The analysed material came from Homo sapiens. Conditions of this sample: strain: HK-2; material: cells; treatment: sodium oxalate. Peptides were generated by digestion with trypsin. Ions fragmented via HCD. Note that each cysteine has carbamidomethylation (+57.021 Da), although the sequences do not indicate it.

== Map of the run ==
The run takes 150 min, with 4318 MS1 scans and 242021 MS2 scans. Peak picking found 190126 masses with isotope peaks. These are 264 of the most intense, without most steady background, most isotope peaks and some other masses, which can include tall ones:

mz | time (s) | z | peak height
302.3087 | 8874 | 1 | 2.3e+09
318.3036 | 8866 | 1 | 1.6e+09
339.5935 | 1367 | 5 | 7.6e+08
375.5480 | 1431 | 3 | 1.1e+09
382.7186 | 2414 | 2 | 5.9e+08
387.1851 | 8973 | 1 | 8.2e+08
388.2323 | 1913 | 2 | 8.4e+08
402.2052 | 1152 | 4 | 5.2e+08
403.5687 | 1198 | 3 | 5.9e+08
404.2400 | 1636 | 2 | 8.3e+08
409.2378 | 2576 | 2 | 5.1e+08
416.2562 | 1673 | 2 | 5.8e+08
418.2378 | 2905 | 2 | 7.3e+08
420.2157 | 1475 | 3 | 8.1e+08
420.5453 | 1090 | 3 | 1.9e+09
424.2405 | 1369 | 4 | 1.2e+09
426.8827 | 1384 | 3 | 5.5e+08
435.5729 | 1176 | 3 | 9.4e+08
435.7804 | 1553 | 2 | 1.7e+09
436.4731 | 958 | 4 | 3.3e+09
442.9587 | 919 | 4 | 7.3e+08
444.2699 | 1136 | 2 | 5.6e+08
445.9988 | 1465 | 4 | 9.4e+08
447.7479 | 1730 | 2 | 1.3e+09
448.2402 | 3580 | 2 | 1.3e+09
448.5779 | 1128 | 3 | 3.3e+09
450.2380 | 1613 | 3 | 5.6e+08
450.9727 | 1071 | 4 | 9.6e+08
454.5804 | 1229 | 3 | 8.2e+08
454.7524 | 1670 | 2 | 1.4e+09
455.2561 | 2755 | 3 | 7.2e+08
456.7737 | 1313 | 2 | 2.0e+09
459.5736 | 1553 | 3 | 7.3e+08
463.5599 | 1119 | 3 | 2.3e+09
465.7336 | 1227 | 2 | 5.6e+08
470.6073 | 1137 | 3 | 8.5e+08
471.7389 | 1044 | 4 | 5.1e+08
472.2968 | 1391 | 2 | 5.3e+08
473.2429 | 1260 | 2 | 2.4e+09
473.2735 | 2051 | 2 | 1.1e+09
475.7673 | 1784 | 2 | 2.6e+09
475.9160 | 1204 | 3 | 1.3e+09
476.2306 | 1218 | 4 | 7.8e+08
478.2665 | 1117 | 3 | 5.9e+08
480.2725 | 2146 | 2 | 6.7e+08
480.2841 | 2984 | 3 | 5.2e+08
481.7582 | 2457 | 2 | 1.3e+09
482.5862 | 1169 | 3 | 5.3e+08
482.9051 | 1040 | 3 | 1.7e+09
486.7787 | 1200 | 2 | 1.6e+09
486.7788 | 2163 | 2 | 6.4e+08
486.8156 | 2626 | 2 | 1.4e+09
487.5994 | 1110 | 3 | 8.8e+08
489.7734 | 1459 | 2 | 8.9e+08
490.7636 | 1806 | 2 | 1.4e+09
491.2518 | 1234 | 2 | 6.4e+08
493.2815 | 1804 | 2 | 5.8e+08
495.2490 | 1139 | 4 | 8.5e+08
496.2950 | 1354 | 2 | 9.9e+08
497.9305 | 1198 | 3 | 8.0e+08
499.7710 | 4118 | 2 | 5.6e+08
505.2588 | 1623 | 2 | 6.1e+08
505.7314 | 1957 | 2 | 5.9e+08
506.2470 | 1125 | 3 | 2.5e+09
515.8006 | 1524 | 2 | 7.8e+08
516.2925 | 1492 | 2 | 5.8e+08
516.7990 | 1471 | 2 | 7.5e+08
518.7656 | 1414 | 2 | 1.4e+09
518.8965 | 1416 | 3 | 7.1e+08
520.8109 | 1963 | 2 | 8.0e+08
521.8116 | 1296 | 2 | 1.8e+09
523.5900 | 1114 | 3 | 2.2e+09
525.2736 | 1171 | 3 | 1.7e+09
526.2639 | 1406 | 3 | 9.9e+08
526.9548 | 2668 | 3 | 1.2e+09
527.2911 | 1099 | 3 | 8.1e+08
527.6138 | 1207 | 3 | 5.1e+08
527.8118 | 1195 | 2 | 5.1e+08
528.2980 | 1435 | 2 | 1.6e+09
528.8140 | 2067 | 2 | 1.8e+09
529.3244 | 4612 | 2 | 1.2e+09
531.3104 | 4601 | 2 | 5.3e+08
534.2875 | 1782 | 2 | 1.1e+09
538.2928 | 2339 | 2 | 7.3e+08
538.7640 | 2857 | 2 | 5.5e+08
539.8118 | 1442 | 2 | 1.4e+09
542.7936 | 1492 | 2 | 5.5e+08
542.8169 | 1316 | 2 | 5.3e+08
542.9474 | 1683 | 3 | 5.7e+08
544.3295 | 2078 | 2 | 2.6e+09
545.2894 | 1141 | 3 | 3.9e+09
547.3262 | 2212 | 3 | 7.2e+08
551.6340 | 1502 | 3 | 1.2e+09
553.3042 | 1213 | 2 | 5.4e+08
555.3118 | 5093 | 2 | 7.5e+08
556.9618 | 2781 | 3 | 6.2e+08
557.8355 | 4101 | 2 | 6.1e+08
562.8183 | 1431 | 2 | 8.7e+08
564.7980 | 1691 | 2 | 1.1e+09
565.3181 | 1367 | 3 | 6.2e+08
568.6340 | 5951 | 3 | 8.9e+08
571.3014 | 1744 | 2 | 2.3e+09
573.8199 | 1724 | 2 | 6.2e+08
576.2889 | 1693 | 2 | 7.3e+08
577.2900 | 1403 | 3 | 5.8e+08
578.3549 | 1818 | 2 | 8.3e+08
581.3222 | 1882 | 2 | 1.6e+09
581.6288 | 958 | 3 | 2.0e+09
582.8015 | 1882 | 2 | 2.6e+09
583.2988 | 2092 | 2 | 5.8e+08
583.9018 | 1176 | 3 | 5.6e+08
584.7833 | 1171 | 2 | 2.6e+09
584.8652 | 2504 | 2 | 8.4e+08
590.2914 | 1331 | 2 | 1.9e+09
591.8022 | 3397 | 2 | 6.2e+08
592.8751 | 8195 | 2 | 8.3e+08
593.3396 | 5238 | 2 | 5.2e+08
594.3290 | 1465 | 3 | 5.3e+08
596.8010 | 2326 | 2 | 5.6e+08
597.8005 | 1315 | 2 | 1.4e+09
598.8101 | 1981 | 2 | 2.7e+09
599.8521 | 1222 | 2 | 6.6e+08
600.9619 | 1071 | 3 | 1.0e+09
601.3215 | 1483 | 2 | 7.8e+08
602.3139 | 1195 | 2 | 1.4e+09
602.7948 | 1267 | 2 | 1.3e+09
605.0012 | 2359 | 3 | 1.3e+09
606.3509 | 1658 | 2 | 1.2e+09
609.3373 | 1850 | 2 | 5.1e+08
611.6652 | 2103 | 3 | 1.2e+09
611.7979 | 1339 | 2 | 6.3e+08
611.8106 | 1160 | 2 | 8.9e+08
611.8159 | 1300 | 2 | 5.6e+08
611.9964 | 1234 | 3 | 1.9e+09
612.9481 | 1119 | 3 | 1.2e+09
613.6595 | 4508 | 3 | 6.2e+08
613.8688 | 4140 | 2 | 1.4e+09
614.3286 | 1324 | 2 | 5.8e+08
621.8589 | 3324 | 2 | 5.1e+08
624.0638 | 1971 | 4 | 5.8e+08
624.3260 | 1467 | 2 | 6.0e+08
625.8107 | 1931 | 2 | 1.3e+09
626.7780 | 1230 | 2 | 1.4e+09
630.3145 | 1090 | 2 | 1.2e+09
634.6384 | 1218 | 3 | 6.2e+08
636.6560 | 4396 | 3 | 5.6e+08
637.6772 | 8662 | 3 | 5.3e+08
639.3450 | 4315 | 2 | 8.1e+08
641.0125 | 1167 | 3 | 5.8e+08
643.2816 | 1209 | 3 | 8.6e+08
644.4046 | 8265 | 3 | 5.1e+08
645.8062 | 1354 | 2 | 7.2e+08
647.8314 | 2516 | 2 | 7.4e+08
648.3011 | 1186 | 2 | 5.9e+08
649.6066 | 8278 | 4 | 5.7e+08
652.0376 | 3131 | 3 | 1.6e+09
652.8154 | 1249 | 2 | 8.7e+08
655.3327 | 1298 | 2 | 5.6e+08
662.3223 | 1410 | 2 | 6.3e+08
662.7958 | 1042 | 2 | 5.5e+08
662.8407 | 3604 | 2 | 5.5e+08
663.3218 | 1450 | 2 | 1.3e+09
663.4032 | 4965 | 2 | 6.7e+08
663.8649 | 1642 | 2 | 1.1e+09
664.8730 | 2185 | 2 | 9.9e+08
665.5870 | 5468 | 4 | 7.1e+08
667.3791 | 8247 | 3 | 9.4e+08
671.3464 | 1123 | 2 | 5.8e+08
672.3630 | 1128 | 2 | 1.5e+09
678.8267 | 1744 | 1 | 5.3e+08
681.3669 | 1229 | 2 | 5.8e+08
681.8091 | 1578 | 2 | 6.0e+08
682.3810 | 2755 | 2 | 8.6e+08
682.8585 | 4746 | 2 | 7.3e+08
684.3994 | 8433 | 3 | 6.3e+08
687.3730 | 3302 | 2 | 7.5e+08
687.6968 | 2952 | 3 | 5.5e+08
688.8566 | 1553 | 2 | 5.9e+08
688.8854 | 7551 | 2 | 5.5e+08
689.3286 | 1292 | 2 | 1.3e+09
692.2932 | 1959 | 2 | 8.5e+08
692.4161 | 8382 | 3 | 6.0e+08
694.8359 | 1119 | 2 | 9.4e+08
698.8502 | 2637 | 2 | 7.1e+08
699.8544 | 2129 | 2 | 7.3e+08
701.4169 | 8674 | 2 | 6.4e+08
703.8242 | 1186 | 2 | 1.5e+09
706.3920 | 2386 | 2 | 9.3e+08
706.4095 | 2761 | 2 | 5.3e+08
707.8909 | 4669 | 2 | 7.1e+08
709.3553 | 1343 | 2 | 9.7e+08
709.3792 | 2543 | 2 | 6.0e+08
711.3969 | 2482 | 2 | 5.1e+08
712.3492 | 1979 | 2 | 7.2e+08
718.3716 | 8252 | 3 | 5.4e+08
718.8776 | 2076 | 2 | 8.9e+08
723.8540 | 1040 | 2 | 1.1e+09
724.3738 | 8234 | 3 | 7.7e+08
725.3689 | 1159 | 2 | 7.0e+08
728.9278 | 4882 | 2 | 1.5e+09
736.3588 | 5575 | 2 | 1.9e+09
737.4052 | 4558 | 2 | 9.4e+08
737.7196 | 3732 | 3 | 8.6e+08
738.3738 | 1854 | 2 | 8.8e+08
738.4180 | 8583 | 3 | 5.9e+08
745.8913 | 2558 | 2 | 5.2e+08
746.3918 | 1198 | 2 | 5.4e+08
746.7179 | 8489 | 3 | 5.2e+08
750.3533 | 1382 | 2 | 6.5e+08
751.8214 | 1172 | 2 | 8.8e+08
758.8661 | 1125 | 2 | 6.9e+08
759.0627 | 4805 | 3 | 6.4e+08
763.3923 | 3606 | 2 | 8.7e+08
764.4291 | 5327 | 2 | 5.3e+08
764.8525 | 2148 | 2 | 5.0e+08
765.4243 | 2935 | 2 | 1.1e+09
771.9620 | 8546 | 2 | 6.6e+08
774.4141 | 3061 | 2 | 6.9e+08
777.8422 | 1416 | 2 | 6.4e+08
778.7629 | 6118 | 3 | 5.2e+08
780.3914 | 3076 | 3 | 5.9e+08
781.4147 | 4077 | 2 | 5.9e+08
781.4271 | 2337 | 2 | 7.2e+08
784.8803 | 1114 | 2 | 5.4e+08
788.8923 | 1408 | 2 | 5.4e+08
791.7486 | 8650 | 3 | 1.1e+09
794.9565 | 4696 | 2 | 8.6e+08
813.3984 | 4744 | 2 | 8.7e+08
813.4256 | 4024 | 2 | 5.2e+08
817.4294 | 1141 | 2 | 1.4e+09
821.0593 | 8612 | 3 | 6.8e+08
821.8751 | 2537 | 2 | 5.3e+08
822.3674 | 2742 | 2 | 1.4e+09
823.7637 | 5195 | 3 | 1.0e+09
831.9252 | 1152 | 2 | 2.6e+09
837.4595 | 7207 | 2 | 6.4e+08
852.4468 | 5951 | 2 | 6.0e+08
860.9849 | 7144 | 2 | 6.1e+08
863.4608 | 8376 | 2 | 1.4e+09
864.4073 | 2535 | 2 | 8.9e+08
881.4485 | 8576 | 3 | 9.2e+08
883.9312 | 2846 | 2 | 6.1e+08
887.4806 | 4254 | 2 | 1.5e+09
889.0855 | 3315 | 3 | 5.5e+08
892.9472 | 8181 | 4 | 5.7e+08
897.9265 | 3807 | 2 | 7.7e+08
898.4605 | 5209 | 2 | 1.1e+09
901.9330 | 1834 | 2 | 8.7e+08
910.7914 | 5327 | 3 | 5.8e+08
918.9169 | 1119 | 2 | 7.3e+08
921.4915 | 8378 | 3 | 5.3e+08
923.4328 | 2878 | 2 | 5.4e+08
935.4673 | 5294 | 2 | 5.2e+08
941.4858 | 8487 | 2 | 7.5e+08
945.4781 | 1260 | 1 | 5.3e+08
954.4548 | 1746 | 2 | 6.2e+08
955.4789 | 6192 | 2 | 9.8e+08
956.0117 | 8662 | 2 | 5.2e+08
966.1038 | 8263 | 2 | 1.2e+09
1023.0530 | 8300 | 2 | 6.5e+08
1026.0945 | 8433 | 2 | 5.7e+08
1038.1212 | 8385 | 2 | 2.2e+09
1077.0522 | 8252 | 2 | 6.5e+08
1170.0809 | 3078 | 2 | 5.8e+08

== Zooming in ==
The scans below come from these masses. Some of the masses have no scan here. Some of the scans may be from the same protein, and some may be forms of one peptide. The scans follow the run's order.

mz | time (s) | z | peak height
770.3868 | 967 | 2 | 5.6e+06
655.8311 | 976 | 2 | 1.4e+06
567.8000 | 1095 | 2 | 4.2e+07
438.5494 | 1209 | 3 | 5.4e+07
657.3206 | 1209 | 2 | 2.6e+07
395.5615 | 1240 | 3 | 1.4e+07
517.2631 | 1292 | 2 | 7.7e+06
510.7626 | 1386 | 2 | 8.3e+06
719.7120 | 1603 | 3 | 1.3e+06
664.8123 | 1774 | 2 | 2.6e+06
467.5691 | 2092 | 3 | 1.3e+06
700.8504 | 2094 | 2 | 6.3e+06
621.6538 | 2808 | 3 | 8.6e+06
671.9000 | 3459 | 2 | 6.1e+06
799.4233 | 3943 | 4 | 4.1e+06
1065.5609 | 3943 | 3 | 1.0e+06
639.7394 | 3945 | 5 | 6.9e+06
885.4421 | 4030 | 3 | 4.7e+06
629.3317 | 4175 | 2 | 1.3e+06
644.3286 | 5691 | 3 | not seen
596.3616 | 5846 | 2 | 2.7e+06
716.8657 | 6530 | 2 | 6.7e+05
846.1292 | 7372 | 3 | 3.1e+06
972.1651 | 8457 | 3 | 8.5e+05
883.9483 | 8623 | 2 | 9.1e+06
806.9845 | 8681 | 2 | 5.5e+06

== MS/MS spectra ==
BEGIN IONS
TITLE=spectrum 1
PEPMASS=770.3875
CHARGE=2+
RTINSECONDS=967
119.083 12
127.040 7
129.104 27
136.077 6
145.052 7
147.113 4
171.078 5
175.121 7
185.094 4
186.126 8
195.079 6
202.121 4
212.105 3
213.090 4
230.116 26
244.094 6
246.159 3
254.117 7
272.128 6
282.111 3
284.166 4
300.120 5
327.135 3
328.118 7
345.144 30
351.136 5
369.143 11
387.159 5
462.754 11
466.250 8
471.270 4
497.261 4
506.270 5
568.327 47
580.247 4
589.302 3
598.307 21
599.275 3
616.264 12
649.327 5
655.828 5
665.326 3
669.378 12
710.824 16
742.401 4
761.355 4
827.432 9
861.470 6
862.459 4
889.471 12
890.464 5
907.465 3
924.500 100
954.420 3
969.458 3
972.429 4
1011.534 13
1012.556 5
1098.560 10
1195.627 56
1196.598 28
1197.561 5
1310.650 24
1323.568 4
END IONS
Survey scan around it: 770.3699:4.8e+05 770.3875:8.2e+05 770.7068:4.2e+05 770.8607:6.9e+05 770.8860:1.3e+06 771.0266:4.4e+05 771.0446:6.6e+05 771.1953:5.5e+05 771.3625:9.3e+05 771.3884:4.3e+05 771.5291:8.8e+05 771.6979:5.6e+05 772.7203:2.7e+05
Assignments: 175.121 -> y1, 185.094 -> internal-PS, 202.121 -> a2, 212.105 -> b2-H2O, 213.090 -> b2-NH3, 230.116 -> b2, 244.094 -> internal-QD, 246.159 -> y2, 254.117 -> internal-PSS-H2O, 272.128 -> internal-PSS, 282.111 -> internal-DPS-H2O, 300.120 -> internal-DPS, 327.135 -> b3-H2O, 328.118 -> b3-NH3, 345.144 -> b3, 462.754 -> y9²⁺, 471.270 -> y4, 497.261 -> y10-H2O²⁺, 506.270 -> y10²⁺, 568.327 -> y5, 589.302 -> y12-H2O²⁺, 616.264 -> b6, 655.828 -> y13²⁺, 669.378 -> y6, 907.465 -> y9-NH3, 924.500 -> y9, 954.420 -> b10-H2O, 972.429 -> b10, 1011.534 -> y10, 1098.560 -> y11, 1195.627 -> y12, 1310.650 -> y13
Hits: {"TQDPSSPGTTPPQAR": "almost certain"}

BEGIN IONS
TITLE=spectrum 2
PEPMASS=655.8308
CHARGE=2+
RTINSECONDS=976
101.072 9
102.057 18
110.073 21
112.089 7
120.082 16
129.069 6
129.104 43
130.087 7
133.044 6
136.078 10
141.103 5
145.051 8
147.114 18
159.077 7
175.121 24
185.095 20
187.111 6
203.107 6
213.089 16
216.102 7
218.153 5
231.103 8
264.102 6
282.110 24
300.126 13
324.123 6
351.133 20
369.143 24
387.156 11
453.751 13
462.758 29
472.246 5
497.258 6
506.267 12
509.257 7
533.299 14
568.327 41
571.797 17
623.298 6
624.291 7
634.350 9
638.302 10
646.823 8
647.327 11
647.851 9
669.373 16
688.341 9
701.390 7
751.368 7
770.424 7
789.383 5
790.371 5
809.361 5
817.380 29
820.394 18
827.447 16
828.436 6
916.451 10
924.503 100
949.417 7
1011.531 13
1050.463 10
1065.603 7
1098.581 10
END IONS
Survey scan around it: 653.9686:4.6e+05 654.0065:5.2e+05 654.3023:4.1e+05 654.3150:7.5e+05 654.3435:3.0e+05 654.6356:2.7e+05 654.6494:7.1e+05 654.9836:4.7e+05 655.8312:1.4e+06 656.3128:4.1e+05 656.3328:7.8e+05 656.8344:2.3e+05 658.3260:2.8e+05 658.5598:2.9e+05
Relative to scan 1, the neutral mass is about 229.11 Da lighter. Recurring here: scan 1's y1, y5, y6, y9, y9²⁺, y10, y10²⁺ and y11. Shifted by that mass: that scan's b6 to 387.156 (b4 here).
Assignments: 101.072 -> Q immonium, 112.089 -> R-NH3 immonium, 159.077 -> internal-GT, 175.121 -> y1, 185.095 -> a2, 203.107 -> internal-TT, 213.089 -> b2, 282.110 -> b3-H2O, 300.126 -> b3, 369.143 -> b4-H2O, 387.156 -> b4, 453.751 -> y9-H2O²⁺, 462.758 -> y9²⁺, 497.258 -> y10-H2O²⁺, 506.267 -> y10²⁺, 568.327 -> y5, 646.823 -> p-H2O²⁺, 647.327 -> p-H2O²⁺ iso1, 669.373 -> y6, 770.424 -> y7, 827.447 -> y8, 924.503 -> y9, 1011.531 -> y10, 1098.581 -> y11
Hits: {"DPSSPGTTPPQAR": "almost certain"}

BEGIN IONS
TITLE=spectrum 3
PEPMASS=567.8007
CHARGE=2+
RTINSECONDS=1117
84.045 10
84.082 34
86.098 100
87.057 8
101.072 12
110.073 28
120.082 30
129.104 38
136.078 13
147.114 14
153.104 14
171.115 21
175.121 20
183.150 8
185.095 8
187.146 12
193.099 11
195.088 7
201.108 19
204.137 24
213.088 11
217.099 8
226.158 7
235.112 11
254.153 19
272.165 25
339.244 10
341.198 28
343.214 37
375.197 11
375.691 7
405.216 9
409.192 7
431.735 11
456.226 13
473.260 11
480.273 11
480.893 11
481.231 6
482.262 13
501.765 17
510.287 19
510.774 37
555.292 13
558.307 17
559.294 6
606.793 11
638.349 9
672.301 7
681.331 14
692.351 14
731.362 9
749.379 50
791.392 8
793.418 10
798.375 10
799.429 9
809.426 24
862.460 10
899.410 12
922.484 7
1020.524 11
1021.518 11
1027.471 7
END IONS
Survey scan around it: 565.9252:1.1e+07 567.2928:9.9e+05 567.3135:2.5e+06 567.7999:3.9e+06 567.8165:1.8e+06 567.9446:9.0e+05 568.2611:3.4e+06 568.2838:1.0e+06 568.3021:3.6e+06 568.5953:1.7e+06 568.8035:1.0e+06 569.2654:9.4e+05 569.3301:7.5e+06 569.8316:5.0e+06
Assignments: 84.045 -> E-H2O immonium, 84.082 -> K-NH3 immonium, 86.098 -> L/I immonium, 136.078 -> Y immonium, 175.121 -> y1, 185.095 -> a2, 213.088 -> b2, 339.244 -> internal-PIK, 405.216 -> y6²⁺, 501.765 -> y8-NH3²⁺, 510.287 -> y8²⁺, 559.294 -> p-NH3²⁺, 681.331 -> y5, 809.426 -> y6
Hits: {"DPIKEDVYR": "more likely than not"}

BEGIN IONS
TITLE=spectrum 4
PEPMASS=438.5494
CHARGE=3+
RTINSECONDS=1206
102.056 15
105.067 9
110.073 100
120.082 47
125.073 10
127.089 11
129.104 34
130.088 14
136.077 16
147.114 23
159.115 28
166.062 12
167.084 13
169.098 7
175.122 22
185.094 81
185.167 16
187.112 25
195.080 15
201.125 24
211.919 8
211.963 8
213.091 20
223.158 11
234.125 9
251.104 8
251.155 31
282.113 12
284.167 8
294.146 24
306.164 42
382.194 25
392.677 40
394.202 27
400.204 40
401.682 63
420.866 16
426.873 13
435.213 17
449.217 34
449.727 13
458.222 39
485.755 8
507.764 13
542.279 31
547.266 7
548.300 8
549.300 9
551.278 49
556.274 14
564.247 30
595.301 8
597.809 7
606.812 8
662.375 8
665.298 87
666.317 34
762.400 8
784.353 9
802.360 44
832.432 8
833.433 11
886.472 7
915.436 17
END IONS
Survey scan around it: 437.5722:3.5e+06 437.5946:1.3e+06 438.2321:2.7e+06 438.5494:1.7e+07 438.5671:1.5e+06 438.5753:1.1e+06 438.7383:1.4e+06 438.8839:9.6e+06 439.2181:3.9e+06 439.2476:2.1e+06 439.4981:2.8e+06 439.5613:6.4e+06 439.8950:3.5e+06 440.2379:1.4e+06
Assignments: 102.056 -> E immonium, 110.073 -> H immonium, 175.122 -> y1, 185.094 -> a2, 195.080 -> b2-H2O, 213.091 -> b2, 223.158 -> internal-LH-CO, 251.155 -> internal-LH, 282.113 -> b3-H2O, 306.164 -> y2, 392.677 -> y6-H2O²⁺, 400.204 -> y10³⁺, 401.682 -> y6²⁺, 435.213 -> y3, 449.217 -> y7-H2O²⁺, 458.222 -> y7²⁺, 507.764 -> y8²⁺, 542.279 -> y9-H2O²⁺, 551.278 -> y9²⁺, 564.247 -> y4, 665.298 -> y5, 784.353 -> y6-H2O, 802.360 -> y6, 915.436 -> y7
Hits: {"DPSVLHTEEMR": "almost certain"}

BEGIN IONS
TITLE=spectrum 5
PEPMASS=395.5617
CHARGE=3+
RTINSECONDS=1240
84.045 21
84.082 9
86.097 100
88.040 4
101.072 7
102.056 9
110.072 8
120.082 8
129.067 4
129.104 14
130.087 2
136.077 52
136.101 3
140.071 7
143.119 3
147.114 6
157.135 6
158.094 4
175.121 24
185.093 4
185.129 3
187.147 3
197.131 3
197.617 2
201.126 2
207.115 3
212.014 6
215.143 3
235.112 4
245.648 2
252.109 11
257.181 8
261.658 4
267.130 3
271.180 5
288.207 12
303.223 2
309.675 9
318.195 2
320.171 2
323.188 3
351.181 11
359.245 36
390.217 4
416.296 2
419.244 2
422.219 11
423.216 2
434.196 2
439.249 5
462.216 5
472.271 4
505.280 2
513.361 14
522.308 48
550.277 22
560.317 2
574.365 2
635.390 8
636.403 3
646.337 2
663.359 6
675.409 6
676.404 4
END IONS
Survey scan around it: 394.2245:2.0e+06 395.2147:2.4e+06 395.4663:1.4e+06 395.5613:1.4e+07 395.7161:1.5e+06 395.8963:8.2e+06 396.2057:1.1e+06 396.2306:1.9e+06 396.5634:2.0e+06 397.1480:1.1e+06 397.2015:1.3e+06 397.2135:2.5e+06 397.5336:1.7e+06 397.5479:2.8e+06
Assignments: 84.045 -> Q-NH3 immonium, 86.097 -> L/I immonium, 101.072 -> Q immonium, 110.072 -> H immonium, 136.077 -> Y immonium, 157.135 -> internal-AI-CO, 158.094 -> y1-NH3, 175.121 -> y1, 185.129 -> internal-AI, 207.115 -> internal-YA-CO, 235.112 -> internal-YA, 252.109 -> b3, 261.658 -> y4²⁺, 267.130 -> b6-NH3²⁺, 271.180 -> y2-NH3, 288.207 -> y2, 318.195 -> y5²⁺, 323.188 -> a4, 351.181 -> b4, 359.245 -> y3, 422.219 -> b5, 505.280 -> y4-NH3, 522.308 -> y4, 550.277 -> b6, 635.390 -> y5, 646.337 -> b7-NH3, 663.359 -> b7
Hits: {"GGHVAQIYAIR": "almost certain"}

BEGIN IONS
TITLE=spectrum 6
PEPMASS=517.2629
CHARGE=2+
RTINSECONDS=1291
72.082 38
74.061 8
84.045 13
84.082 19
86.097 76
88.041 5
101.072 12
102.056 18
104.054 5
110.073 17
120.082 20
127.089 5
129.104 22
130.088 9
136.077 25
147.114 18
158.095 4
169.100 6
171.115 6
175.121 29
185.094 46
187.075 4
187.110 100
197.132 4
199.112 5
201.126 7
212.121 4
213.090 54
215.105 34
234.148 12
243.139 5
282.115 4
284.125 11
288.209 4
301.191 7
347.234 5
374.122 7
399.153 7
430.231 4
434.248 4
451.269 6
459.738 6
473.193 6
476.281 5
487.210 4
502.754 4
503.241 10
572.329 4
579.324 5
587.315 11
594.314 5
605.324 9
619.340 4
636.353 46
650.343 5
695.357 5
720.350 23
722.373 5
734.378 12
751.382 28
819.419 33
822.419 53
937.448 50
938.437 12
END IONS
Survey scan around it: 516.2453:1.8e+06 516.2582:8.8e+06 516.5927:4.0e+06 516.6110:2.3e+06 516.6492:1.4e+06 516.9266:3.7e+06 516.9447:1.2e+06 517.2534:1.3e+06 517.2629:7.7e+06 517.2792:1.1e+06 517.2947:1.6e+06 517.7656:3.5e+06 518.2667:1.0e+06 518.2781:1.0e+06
Assignments: 72.082 -> V immonium, 84.045 -> E-H2O immonium, 84.082 -> K-NH3 immonium, 86.097 -> L/I immonium, 88.041 -> a1, 102.056 -> E immonium, 129.104 -> y1-H2O, 130.088 -> y1-NH3, 147.114 -> y1, 187.110 -> a2, 215.105 -> b2, 234.148 -> y2, 347.234 -> y3, 374.122 -> internal-DEE, 473.193 -> internal-VDEE, 476.281 -> y4, 487.210 -> internal-DEEL, 587.315 -> y5-H2O, 605.324 -> y5, 720.350 -> y6, 819.419 -> y7
Hits: {"DVVDEELSK": "almost certain"}

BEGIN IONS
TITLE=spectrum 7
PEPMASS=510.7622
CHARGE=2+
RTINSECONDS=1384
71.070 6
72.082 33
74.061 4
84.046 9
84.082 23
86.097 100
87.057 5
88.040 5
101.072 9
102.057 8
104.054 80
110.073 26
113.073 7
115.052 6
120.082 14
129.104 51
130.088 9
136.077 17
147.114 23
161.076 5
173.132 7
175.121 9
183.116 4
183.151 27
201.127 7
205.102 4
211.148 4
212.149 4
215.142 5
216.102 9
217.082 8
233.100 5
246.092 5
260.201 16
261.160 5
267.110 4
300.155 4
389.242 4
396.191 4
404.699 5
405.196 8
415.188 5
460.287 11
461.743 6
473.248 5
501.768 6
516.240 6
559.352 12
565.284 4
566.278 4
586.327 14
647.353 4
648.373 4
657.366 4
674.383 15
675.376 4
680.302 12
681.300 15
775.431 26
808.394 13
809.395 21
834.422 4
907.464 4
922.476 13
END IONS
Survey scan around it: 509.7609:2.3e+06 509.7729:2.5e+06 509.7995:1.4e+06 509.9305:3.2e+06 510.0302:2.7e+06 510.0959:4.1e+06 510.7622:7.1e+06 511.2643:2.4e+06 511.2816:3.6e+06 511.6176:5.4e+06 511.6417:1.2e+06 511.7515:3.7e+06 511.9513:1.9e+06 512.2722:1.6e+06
Assignments: 72.082 -> V immonium, 74.061 -> T immonium, 84.046 -> E-H2O immonium, 84.082 -> K-NH3 immonium, 86.097 -> L/I immonium, 87.057 -> a2, 88.040 -> D immonium, 102.057 -> E immonium, 104.054 -> M immonium, 115.052 -> b2, 129.104 -> y1-H2O, 130.088 -> y1-NH3, 147.114 -> y1, 205.102 -> internal-MT-CO, 233.100 -> internal-MT, 246.092 -> b3, 260.201 -> y2, 389.242 -> y3, 415.188 -> internal-DVAE, 460.287 -> y4, 473.248 -> y9-H2O²⁺, 559.352 -> y5, 657.366 -> y6-NH3, 674.383 -> y6, 775.431 -> y7
Hits: {"GGMTDVAEIK": "almost certain"}

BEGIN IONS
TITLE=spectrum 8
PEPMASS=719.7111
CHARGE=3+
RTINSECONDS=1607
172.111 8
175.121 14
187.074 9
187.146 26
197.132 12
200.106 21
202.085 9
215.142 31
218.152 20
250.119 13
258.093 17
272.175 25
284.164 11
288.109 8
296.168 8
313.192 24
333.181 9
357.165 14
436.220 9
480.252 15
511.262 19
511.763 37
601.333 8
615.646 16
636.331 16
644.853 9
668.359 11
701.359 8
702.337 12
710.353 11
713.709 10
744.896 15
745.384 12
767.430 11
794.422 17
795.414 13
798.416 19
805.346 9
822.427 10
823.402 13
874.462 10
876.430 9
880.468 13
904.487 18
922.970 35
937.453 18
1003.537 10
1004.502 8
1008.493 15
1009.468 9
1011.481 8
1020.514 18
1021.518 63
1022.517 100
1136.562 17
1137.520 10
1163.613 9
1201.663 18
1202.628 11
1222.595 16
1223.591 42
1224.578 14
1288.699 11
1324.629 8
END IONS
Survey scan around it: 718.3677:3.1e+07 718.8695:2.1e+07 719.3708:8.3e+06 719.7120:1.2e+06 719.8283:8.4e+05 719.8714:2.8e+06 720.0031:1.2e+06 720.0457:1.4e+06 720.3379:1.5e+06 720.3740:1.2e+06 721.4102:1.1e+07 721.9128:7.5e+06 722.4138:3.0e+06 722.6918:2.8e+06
Assignments: 172.111 -> a2, 175.121 -> y1, 200.106 -> b2, 296.168 -> b3-NH3, 313.192 -> b3, 357.165 -> internal-PCV, 601.333 -> y10²⁺, 615.646 -> y16³⁺, 636.331 -> y11-NH3²⁺, 644.853 -> y11²⁺, 668.359 -> y5, 713.709 -> p-H2O³⁺, 744.896 -> y13²⁺, 745.384 -> b14²⁺, 767.430 -> y6, 794.422 -> y14²⁺, 904.487 -> y7, 922.970 -> y16²⁺, 1136.562 -> b11-H2O, 1137.520 -> b11-NH3, 1201.663 -> y10, 1288.699 -> y11
Hits: {"QALPCVAESPTVHVEVHQR": "almost certain"}

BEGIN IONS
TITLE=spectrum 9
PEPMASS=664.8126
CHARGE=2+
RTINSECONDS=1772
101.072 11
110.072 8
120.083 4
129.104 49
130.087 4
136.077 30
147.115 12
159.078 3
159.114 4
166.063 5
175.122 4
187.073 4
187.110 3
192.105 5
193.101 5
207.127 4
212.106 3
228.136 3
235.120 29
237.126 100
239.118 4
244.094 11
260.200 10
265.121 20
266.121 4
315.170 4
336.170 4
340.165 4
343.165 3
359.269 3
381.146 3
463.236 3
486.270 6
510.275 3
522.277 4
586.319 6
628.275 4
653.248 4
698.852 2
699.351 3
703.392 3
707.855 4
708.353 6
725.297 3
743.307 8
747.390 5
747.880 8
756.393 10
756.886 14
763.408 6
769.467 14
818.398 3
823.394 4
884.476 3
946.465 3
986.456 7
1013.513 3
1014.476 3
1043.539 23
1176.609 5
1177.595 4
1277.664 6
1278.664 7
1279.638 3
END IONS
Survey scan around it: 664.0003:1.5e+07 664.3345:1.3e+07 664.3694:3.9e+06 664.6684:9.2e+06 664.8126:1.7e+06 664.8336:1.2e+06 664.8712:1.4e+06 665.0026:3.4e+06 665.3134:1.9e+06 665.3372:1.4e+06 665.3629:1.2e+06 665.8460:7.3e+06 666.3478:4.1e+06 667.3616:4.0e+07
Assignments: 129.104 -> y1-H2O, 130.087 -> y1-NH3, 136.077 -> Y immonium, 147.115 -> y1, 159.078 -> a2, 187.073 -> b2, 244.094 -> b3, 315.170 -> a4, 343.165 -> b4, 463.236 -> y4, 823.394 -> y7, 986.456 -> y8
Hits: {"DAGVYSCIAMNK": "more likely than not"}

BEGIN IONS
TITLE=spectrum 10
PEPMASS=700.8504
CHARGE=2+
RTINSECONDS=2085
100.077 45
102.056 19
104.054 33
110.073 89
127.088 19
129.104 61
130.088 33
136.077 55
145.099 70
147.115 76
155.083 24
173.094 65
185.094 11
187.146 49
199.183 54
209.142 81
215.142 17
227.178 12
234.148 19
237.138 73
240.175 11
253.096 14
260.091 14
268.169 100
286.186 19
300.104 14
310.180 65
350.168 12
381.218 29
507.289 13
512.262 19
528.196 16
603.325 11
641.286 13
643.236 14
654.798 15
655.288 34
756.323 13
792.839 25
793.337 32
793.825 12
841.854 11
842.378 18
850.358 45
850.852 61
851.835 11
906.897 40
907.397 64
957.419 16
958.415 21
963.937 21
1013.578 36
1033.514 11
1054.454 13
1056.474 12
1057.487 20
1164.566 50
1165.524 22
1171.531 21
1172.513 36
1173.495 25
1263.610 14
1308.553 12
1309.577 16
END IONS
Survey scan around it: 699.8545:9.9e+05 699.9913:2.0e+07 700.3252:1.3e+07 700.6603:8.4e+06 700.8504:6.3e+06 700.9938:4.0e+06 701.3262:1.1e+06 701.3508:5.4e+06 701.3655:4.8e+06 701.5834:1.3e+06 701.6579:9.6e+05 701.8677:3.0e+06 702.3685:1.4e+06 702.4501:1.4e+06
Assignments: 102.056 -> E immonium, 104.054 -> M immonium, 110.073 -> H immonium, 129.104 -> y1-H2O, 130.088 -> y1-NH3, 147.115 -> y1, 209.142 -> a2, 234.148 -> y2, 237.138 -> b2, 350.168 -> b3-H2O, 907.397 -> b8-H2O, 1033.514 -> y9, 1054.454 -> b9, 1164.566 -> y10, 1263.610 -> y11
Hits: {"HVMDVVDEELSK": "almost certain"}

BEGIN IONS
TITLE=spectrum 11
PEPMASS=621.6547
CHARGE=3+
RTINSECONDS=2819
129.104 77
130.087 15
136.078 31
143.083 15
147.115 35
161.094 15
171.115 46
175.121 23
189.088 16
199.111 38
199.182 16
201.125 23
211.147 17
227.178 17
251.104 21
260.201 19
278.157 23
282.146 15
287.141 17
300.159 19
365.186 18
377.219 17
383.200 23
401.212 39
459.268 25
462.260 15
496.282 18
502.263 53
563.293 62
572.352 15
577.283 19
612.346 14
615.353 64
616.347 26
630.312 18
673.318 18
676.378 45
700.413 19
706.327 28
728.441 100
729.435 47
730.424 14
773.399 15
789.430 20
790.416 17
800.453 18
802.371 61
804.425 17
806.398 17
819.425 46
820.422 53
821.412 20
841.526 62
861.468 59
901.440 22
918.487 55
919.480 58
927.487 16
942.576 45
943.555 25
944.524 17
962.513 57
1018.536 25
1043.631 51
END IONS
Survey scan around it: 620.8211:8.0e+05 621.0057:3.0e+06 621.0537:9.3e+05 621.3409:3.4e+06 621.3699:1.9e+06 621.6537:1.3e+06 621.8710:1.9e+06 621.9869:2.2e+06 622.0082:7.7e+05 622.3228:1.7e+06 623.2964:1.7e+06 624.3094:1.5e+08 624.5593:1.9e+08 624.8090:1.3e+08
Assignments: 129.104 -> y1-H2O, 130.087 -> y1-NH3, 147.115 -> y1, 278.157 -> y2, 282.146 -> y5²⁺, 377.219 -> y3, 563.293 -> y5, 673.318 -> b7, 676.378 -> y6, 773.399 -> y15-NH3²⁺, 802.371 -> b8, 804.425 -> y7, 861.468 -> y8, 901.440 -> b9, 962.513 -> y9
Hits: {"GDKDGSLEVTGQLGEVMK": "almost certain"}
Looks chimeric with: TPTTILLTPER, charge 2, m/z 621.37; its peaks: 175.121 -> y1, 199.111 -> b2, 300.159 -> b3, 615.353 -> y5, 728.441 -> y6, 841.526 -> y7, 942.576 -> y8

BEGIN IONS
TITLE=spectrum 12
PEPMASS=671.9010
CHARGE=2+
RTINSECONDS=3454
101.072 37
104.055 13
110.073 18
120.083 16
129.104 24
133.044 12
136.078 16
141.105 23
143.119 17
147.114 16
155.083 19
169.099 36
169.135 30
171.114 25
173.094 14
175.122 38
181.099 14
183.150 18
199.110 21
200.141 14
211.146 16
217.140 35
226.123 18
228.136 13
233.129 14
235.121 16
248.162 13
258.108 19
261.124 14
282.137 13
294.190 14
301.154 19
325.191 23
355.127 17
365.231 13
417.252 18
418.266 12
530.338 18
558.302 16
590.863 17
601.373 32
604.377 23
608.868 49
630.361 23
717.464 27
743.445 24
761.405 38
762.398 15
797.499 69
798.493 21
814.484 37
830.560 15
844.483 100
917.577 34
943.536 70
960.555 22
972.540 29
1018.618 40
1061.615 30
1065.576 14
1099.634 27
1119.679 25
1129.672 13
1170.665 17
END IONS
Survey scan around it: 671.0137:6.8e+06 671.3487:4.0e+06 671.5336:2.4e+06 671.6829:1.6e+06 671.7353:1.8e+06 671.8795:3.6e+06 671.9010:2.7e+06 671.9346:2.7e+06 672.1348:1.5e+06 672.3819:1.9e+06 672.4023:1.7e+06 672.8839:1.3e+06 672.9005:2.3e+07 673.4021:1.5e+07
Assignments: 101.072 -> Q immonium, 129.104 -> y1-H2O, 136.078 -> Y immonium, 141.105 -> a2, 147.114 -> y1, 169.099 -> b2, 200.141 -> y2-H2O, 797.499 -> y8, 943.536 -> y9-NH3, 960.555 -> y9, 1061.615 -> y10
Hits: {"APITYPQGLALAK": "more likely than not"}

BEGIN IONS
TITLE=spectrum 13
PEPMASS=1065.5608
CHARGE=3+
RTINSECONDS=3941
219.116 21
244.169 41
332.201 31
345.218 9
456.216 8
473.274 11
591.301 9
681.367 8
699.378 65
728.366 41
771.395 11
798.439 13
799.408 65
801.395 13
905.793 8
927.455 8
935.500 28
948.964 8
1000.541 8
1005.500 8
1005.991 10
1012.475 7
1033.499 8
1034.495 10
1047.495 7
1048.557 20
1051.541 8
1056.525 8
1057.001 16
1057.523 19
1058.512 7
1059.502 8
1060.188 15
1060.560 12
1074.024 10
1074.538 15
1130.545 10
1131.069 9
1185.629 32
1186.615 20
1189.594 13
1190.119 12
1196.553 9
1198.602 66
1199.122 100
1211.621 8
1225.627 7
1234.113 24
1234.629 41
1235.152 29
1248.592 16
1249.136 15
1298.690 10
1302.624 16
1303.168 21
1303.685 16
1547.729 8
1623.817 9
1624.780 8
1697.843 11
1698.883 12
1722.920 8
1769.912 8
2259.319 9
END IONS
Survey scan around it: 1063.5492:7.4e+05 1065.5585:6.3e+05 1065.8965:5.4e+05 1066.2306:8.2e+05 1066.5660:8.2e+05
Assignments: 219.116 -> b2, 244.169 -> y2, 332.201 -> b3, 345.218 -> y3, 473.274 -> y5, 591.301 -> b5, 681.367 -> y7-H2O, 699.378 -> y7, 728.366 -> b6, 798.439 -> y8, 799.408 -> b7, 935.500 -> y9, 948.964 -> b17²⁺, 1005.500 -> b18²⁺, 1048.557 -> y19-H2O²⁺, 1074.024 -> b19²⁺, 1185.629 -> y11, 1189.594 -> y22-H2O²⁺, 1190.119 -> y22-NH3²⁺, 1196.553 -> b11, 1198.602 -> y22²⁺, 1199.122 -> b21²⁺, 1225.627 -> y23-NH3²⁺, 1722.920 -> y16
Hits: {"AFLMQHAPANDYLVTSHIHLHVPEGATPK": "almost certain"}

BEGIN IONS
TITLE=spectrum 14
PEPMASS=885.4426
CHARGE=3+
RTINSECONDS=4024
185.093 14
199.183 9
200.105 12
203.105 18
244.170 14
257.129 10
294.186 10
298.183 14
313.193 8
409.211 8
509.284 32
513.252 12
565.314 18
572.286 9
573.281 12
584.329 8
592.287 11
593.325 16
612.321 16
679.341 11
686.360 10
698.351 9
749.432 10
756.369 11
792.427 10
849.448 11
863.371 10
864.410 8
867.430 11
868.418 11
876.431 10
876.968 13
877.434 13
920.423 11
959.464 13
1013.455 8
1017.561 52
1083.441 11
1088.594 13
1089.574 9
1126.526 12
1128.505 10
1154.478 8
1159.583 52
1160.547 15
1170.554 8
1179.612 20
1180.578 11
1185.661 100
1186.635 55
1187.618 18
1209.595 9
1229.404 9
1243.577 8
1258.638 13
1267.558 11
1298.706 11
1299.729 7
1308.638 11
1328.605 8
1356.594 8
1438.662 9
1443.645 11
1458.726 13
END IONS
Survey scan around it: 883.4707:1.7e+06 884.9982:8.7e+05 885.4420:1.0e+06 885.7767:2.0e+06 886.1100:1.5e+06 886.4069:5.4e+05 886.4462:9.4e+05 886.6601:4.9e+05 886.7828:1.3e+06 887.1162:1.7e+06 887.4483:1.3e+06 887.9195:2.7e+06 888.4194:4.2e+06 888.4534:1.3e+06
Assignments: 185.093 -> b2-H2O, 203.105 -> b2, 244.170 -> y2, 298.183 -> b3-H2O, 313.193 -> y3-H2O, 509.284 -> y9²⁺, 565.314 -> y5, 584.329 -> y11-H2O²⁺, 593.325 -> y11²⁺, 679.341 -> y6, 792.427 -> y7, 1017.561 -> y9, 1083.441 -> b10, 1088.594 -> y10, 1126.526 -> y20²⁺, 1185.661 -> y11, 1298.706 -> y12, 1458.726 -> y13
Hits: {"TTLSN(deam)GGCQYLCLPAPQINPHSPK": "highly likely"}

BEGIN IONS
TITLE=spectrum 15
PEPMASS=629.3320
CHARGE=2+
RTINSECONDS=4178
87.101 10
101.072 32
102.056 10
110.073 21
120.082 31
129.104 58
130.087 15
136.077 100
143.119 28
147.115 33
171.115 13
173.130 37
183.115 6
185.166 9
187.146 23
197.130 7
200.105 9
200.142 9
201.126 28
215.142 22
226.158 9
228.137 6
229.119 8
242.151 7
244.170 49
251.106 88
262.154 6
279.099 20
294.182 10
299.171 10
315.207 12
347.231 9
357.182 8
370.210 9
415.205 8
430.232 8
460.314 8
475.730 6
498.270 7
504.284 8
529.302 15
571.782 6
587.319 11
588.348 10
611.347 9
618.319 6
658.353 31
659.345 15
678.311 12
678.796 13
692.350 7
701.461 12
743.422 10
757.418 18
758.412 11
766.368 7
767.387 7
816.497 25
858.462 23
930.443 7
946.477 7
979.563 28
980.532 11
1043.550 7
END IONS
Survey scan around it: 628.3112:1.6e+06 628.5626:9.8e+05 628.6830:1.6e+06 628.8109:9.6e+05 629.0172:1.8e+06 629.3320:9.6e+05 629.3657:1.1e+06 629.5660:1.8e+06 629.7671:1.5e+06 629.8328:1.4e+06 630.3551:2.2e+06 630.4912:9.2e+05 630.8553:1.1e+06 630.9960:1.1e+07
Assignments: 101.072 -> Q immonium, 129.104 -> y1-H2O, 130.087 -> y1-NH3, 136.077 -> Y immonium, 147.115 -> y1, 251.106 -> a2, 279.099 -> b2, 347.231 -> y3, 357.182 -> internal-DIQ, 460.314 -> y4, 701.461 -> y6, 816.497 -> y7, 979.563 -> y8
Hits: {"DYYDIQLSIK": "almost certain"}

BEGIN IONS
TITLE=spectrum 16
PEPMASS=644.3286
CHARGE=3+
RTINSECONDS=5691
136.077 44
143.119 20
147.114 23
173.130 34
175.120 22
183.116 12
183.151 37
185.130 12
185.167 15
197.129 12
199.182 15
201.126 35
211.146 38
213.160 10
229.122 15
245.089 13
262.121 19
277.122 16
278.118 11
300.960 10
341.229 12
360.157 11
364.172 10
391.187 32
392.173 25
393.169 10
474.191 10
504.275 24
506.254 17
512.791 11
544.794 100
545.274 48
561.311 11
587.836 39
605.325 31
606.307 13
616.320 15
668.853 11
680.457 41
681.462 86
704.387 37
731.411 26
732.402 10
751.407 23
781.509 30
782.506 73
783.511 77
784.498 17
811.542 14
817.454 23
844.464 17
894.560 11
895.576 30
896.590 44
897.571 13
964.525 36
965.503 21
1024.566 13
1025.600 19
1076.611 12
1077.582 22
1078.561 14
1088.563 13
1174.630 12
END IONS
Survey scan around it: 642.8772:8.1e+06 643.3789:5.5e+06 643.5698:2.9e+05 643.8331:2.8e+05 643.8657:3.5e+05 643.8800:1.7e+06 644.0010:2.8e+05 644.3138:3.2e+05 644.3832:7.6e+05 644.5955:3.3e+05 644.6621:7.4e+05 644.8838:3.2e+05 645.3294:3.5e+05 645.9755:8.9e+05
Assignments: none made
Hits: unknown

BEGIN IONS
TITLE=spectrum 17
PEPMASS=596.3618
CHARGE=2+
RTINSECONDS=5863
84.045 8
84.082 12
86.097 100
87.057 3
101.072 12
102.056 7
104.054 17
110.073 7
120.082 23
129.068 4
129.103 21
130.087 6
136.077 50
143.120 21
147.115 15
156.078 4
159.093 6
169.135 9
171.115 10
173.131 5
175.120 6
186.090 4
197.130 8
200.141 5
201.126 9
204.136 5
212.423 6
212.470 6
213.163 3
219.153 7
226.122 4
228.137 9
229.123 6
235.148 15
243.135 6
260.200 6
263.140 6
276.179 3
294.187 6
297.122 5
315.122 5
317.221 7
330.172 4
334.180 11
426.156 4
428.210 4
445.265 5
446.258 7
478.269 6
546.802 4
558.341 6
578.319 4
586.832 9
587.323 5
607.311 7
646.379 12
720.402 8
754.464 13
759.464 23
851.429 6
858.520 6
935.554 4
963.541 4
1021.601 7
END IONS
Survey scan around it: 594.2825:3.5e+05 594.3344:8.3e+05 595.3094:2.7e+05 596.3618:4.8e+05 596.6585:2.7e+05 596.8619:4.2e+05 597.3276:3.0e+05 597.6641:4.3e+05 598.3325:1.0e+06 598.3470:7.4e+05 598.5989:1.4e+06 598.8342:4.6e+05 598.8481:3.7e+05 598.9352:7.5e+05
Assignments: 84.045 -> E-H2O immonium, 84.082 -> K-NH3 immonium, 86.097 -> L/I immonium, 102.056 -> E immonium, 129.103 -> y1-H2O, 130.087 -> y1-NH3, 136.077 -> Y immonium, 143.120 -> a2, 147.115 -> y1, 171.115 -> b2, 173.131 -> internal-LS-CO, 201.126 -> internal-LS, 204.136 -> y2, 213.163 -> internal-VL, 235.148 -> internal-YV-CO, 243.135 -> internal-LE, 263.140 -> internal-YV, 317.221 -> y3, 334.180 -> b3, 446.258 -> y4, 646.379 -> y6, 759.464 -> y7, 858.520 -> y8, 1021.601 -> y9
Hits: {"GIYVLSLEIGK": "almost certain"}

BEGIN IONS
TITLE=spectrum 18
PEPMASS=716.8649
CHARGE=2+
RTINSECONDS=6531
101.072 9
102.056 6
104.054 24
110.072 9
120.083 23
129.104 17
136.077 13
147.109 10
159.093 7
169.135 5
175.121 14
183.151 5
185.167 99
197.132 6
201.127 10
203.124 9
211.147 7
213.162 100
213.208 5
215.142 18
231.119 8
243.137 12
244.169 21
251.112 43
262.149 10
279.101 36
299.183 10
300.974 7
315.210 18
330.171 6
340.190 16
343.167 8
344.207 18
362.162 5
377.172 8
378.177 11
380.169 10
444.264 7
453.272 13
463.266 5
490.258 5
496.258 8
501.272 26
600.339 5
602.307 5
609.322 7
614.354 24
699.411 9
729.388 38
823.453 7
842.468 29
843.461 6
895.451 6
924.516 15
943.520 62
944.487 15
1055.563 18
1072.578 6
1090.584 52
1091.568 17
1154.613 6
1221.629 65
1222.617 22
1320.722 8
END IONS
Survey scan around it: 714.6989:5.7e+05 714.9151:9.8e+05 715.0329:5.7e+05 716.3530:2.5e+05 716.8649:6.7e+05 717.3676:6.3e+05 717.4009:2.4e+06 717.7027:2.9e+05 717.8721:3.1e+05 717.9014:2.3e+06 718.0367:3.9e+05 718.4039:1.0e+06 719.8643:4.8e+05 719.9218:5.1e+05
Assignments: 104.054 -> M immonium, 120.083 -> F immonium, 129.104 -> y1-H2O, 136.077 -> Y immonium, 279.101 -> b2, 609.322 -> y5, 823.453 -> y7, 924.516 -> y8, 1055.563 -> y9, 1154.613 -> y10
Hits: {"DYVMTTLLFSDK": "more likely than not"}

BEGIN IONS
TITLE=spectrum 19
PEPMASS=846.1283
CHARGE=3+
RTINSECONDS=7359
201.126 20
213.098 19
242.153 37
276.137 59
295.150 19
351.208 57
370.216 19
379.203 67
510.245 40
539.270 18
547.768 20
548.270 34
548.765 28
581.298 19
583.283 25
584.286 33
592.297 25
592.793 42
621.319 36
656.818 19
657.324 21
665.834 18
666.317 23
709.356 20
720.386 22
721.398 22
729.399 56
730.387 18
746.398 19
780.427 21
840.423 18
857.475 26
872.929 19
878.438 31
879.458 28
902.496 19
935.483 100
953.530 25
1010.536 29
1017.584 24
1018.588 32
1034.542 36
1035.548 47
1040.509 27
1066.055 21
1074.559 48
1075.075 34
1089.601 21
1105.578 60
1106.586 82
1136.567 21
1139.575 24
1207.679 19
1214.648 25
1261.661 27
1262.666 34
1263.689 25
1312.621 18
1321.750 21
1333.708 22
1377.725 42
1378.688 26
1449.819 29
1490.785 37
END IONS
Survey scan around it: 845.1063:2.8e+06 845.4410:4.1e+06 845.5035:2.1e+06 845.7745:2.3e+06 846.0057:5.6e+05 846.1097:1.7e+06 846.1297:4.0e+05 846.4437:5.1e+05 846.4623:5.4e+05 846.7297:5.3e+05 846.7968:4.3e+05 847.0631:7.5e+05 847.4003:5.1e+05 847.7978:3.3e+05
Assignments: 276.137 -> b3, 729.399 -> y6, 840.423 -> p-NH3³⁺, 857.475 -> y7, 902.496 -> y15²⁺, 1010.536 -> y17²⁺, 1066.055 -> y18-NH3²⁺, 1074.559 -> y18²⁺, 1214.648 -> y10, 1377.725 -> y11, 1490.785 -> y12
Hits: {"AGFIQDTSLILYEEVKPNLTER": "highly likely"}

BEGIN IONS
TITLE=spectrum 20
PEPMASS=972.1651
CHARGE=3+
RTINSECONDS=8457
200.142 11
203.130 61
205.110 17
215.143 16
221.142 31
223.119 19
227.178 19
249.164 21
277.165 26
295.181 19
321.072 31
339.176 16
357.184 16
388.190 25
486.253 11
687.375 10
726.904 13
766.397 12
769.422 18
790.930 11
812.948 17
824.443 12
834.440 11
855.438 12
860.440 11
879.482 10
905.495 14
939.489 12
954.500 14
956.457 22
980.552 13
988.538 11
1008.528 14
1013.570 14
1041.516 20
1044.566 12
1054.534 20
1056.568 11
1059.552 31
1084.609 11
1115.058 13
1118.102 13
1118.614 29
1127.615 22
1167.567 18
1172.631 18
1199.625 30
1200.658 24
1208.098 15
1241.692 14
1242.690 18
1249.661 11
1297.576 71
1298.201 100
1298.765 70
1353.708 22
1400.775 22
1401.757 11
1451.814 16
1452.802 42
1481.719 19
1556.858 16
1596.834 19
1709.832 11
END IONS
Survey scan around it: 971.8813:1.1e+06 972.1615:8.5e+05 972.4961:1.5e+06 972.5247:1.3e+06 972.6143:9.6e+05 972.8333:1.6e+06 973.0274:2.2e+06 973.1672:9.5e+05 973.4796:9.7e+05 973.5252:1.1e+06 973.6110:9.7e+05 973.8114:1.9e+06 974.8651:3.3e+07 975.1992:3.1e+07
Assignments: 321.072 -> b2, 766.397 -> y6, 879.482 -> y7, 1008.528 -> y8, 1044.566 -> y18²⁺, 1118.102 -> y19²⁺, 1199.625 -> y20²⁺
Hits: {"CCPVYFELRPVVETGVELMSLPYR": "highly likely"}

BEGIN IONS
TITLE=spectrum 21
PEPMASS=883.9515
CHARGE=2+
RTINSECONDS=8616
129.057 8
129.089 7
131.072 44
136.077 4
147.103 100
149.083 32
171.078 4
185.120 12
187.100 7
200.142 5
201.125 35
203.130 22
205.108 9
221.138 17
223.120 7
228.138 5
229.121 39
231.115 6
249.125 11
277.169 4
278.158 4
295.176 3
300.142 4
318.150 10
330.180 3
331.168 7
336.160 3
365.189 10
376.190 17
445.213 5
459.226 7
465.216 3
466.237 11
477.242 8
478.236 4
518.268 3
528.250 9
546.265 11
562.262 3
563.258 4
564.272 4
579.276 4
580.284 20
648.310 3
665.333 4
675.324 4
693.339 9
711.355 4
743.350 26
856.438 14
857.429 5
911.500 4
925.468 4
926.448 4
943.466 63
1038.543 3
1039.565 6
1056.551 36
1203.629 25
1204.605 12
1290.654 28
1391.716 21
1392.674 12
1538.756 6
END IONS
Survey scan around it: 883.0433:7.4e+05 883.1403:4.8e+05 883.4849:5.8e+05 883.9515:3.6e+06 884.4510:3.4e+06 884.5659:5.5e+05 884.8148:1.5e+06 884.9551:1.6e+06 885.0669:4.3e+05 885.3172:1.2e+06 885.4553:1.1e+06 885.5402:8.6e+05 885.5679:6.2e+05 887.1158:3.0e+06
Assignments: 136.077 -> Y immonium, 201.125 -> a2, 229.121 -> b2, 231.115 -> internal-FT-H2O, 249.125 -> internal-FT, 278.158 -> y2, 318.150 -> internal-FTS-H2O, 336.160 -> internal-FTS, 365.189 -> y3, 376.190 -> b3, 459.226 -> b4-H2O, 466.237 -> y4, 477.242 -> b4, 478.236 -> internal-SLYN, 546.265 -> b5-H2O, 562.262 -> y5-H2O, 563.258 -> y5-NH3, 564.272 -> b5, 580.284 -> y5, 693.339 -> b6-H2O, 711.355 -> b6, 743.350 -> y6, 856.438 -> y7, 925.468 -> y8-H2O, 926.448 -> y8-NH3, 943.466 -> y8, 1038.543 -> y9-H2O, 1056.551 -> y9, 1203.629 -> y10, 1290.654 -> y11, 1391.716 -> y12, 1538.756 -> y13
Hits: {"DLFTSFISLYNTSMK": "almost certain"}

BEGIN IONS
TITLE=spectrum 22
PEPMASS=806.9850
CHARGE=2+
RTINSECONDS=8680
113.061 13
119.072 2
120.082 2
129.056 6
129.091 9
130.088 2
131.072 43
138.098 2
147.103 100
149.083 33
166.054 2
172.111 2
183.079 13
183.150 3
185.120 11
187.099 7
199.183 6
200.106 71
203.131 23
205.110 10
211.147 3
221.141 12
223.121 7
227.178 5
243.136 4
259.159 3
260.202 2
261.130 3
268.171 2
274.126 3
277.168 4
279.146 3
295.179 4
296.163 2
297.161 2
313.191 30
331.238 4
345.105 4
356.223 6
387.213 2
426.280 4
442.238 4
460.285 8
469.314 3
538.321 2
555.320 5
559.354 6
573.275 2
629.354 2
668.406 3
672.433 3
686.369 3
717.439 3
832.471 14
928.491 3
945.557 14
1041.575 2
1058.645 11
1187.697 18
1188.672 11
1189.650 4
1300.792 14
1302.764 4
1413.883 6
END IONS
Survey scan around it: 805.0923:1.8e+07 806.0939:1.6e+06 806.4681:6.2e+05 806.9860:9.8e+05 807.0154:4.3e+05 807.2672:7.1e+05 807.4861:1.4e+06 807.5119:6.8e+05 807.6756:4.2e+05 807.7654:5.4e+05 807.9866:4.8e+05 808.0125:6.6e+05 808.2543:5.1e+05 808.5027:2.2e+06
Assignments: 130.088 -> y1-NH3, 172.111 -> a2, 183.079 -> b2-NH3, 200.106 -> b2, 260.202 -> y2, 295.179 -> b3-H2O, 296.163 -> b3-NH3, 313.191 -> b3, 331.238 -> y3, 356.223 -> internal-IIE, 387.213 -> internal-LLC, 426.280 -> b4, 460.285 -> y4, 555.320 -> b5, 559.354 -> y5, 668.406 -> b6, 672.433 -> y6, 832.471 -> y7, 945.557 -> y8, 1058.645 -> y9, 1187.697 -> y10
Hits: {"AQIIELLCIVEALK": "almost certain"}

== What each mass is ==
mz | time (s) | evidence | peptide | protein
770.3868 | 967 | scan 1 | TQDPSSPGTTPPQAR | CHAF1B
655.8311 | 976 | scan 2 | DPSSPGTTPPQAR | CHAF1B
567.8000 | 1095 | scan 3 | DPIKEDVYR (uncertain) | PPT1, if the peptide is right
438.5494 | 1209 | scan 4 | DPSVLHTEEMR | ST13 (or a close relative)
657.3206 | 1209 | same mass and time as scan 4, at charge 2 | DPSVLHTEEMR | ST13 (or a close relative)
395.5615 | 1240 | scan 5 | GGHVAQIYAIR | RPS16
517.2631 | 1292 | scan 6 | DVVDEELSK | LONP1
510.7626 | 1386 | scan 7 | GGMTDVAEIK | LONP1
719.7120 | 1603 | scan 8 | QALPCVAESPTVHVEVHQR | TRIP13
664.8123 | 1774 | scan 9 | DAGVYSCIAMNK (uncertain) | AMIGO2, if the peptide is right
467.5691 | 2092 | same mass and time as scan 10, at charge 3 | HVMDVVDEELSK | LONP1
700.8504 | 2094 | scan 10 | HVMDVVDEELSK | LONP1
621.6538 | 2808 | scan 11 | GDKDGSLEVTGQLGEVMK | LONP1
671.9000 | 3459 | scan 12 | APITYPQGLALAK (uncertain) | RAC2, if the peptide is right
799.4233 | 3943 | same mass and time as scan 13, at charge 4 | AFLMQHAPANDYLVTSHIHLHVPEGATPK | LONP1
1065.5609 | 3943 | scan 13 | AFLMQHAPANDYLVTSHIHLHVPEGATPK | LONP1
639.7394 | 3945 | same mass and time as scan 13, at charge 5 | AFLMQHAPANDYLVTSHIHLHVPEGATPK | LONP1
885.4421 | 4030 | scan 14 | TTLSN(deam)GGCQYLCLPAPQINPHSPK | LDLR
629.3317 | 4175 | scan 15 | DYYDIQLSIK | USP7
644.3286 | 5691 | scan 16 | unknown | -
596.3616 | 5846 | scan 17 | GIYVLSLEIGK | PPT1
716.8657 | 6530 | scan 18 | DYVMTTLLFSDK (uncertain) | TRIP13, if the peptide is right
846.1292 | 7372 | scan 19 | AGFIQDTSLILYEEVKPNLTER | USP7
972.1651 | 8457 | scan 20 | CCPVYFELRPVVETGVELMSLPYR | CHAF1B
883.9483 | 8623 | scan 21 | DLFTSFISLYNTSMK | KDELR2
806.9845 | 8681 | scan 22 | AQIIELLCIVEALK | CD2AP

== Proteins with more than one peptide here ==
- Scans 1, 2 and 20: 3 peptides of Chromatin assembly factor 1 subunit B (CHAF1B, Q13112). These scans cover residues 293-316 and 424-438 of its 559 residues.
- Scans 6, 7, 10, 11 and 13: 5 peptides of Lon protease homolog, mitochondrial (LONP1, P36776). These scans cover residues 433-444, 550-559, 794-811 and 823-851 of its 959 residues.
- Scans 15 and 19: 2 peptides of Ubiquitin carboxyl-terminal hydrolase 7 (USP7, Q93009). These scans cover residues 346-355 and 724-745 of its 1102 residues.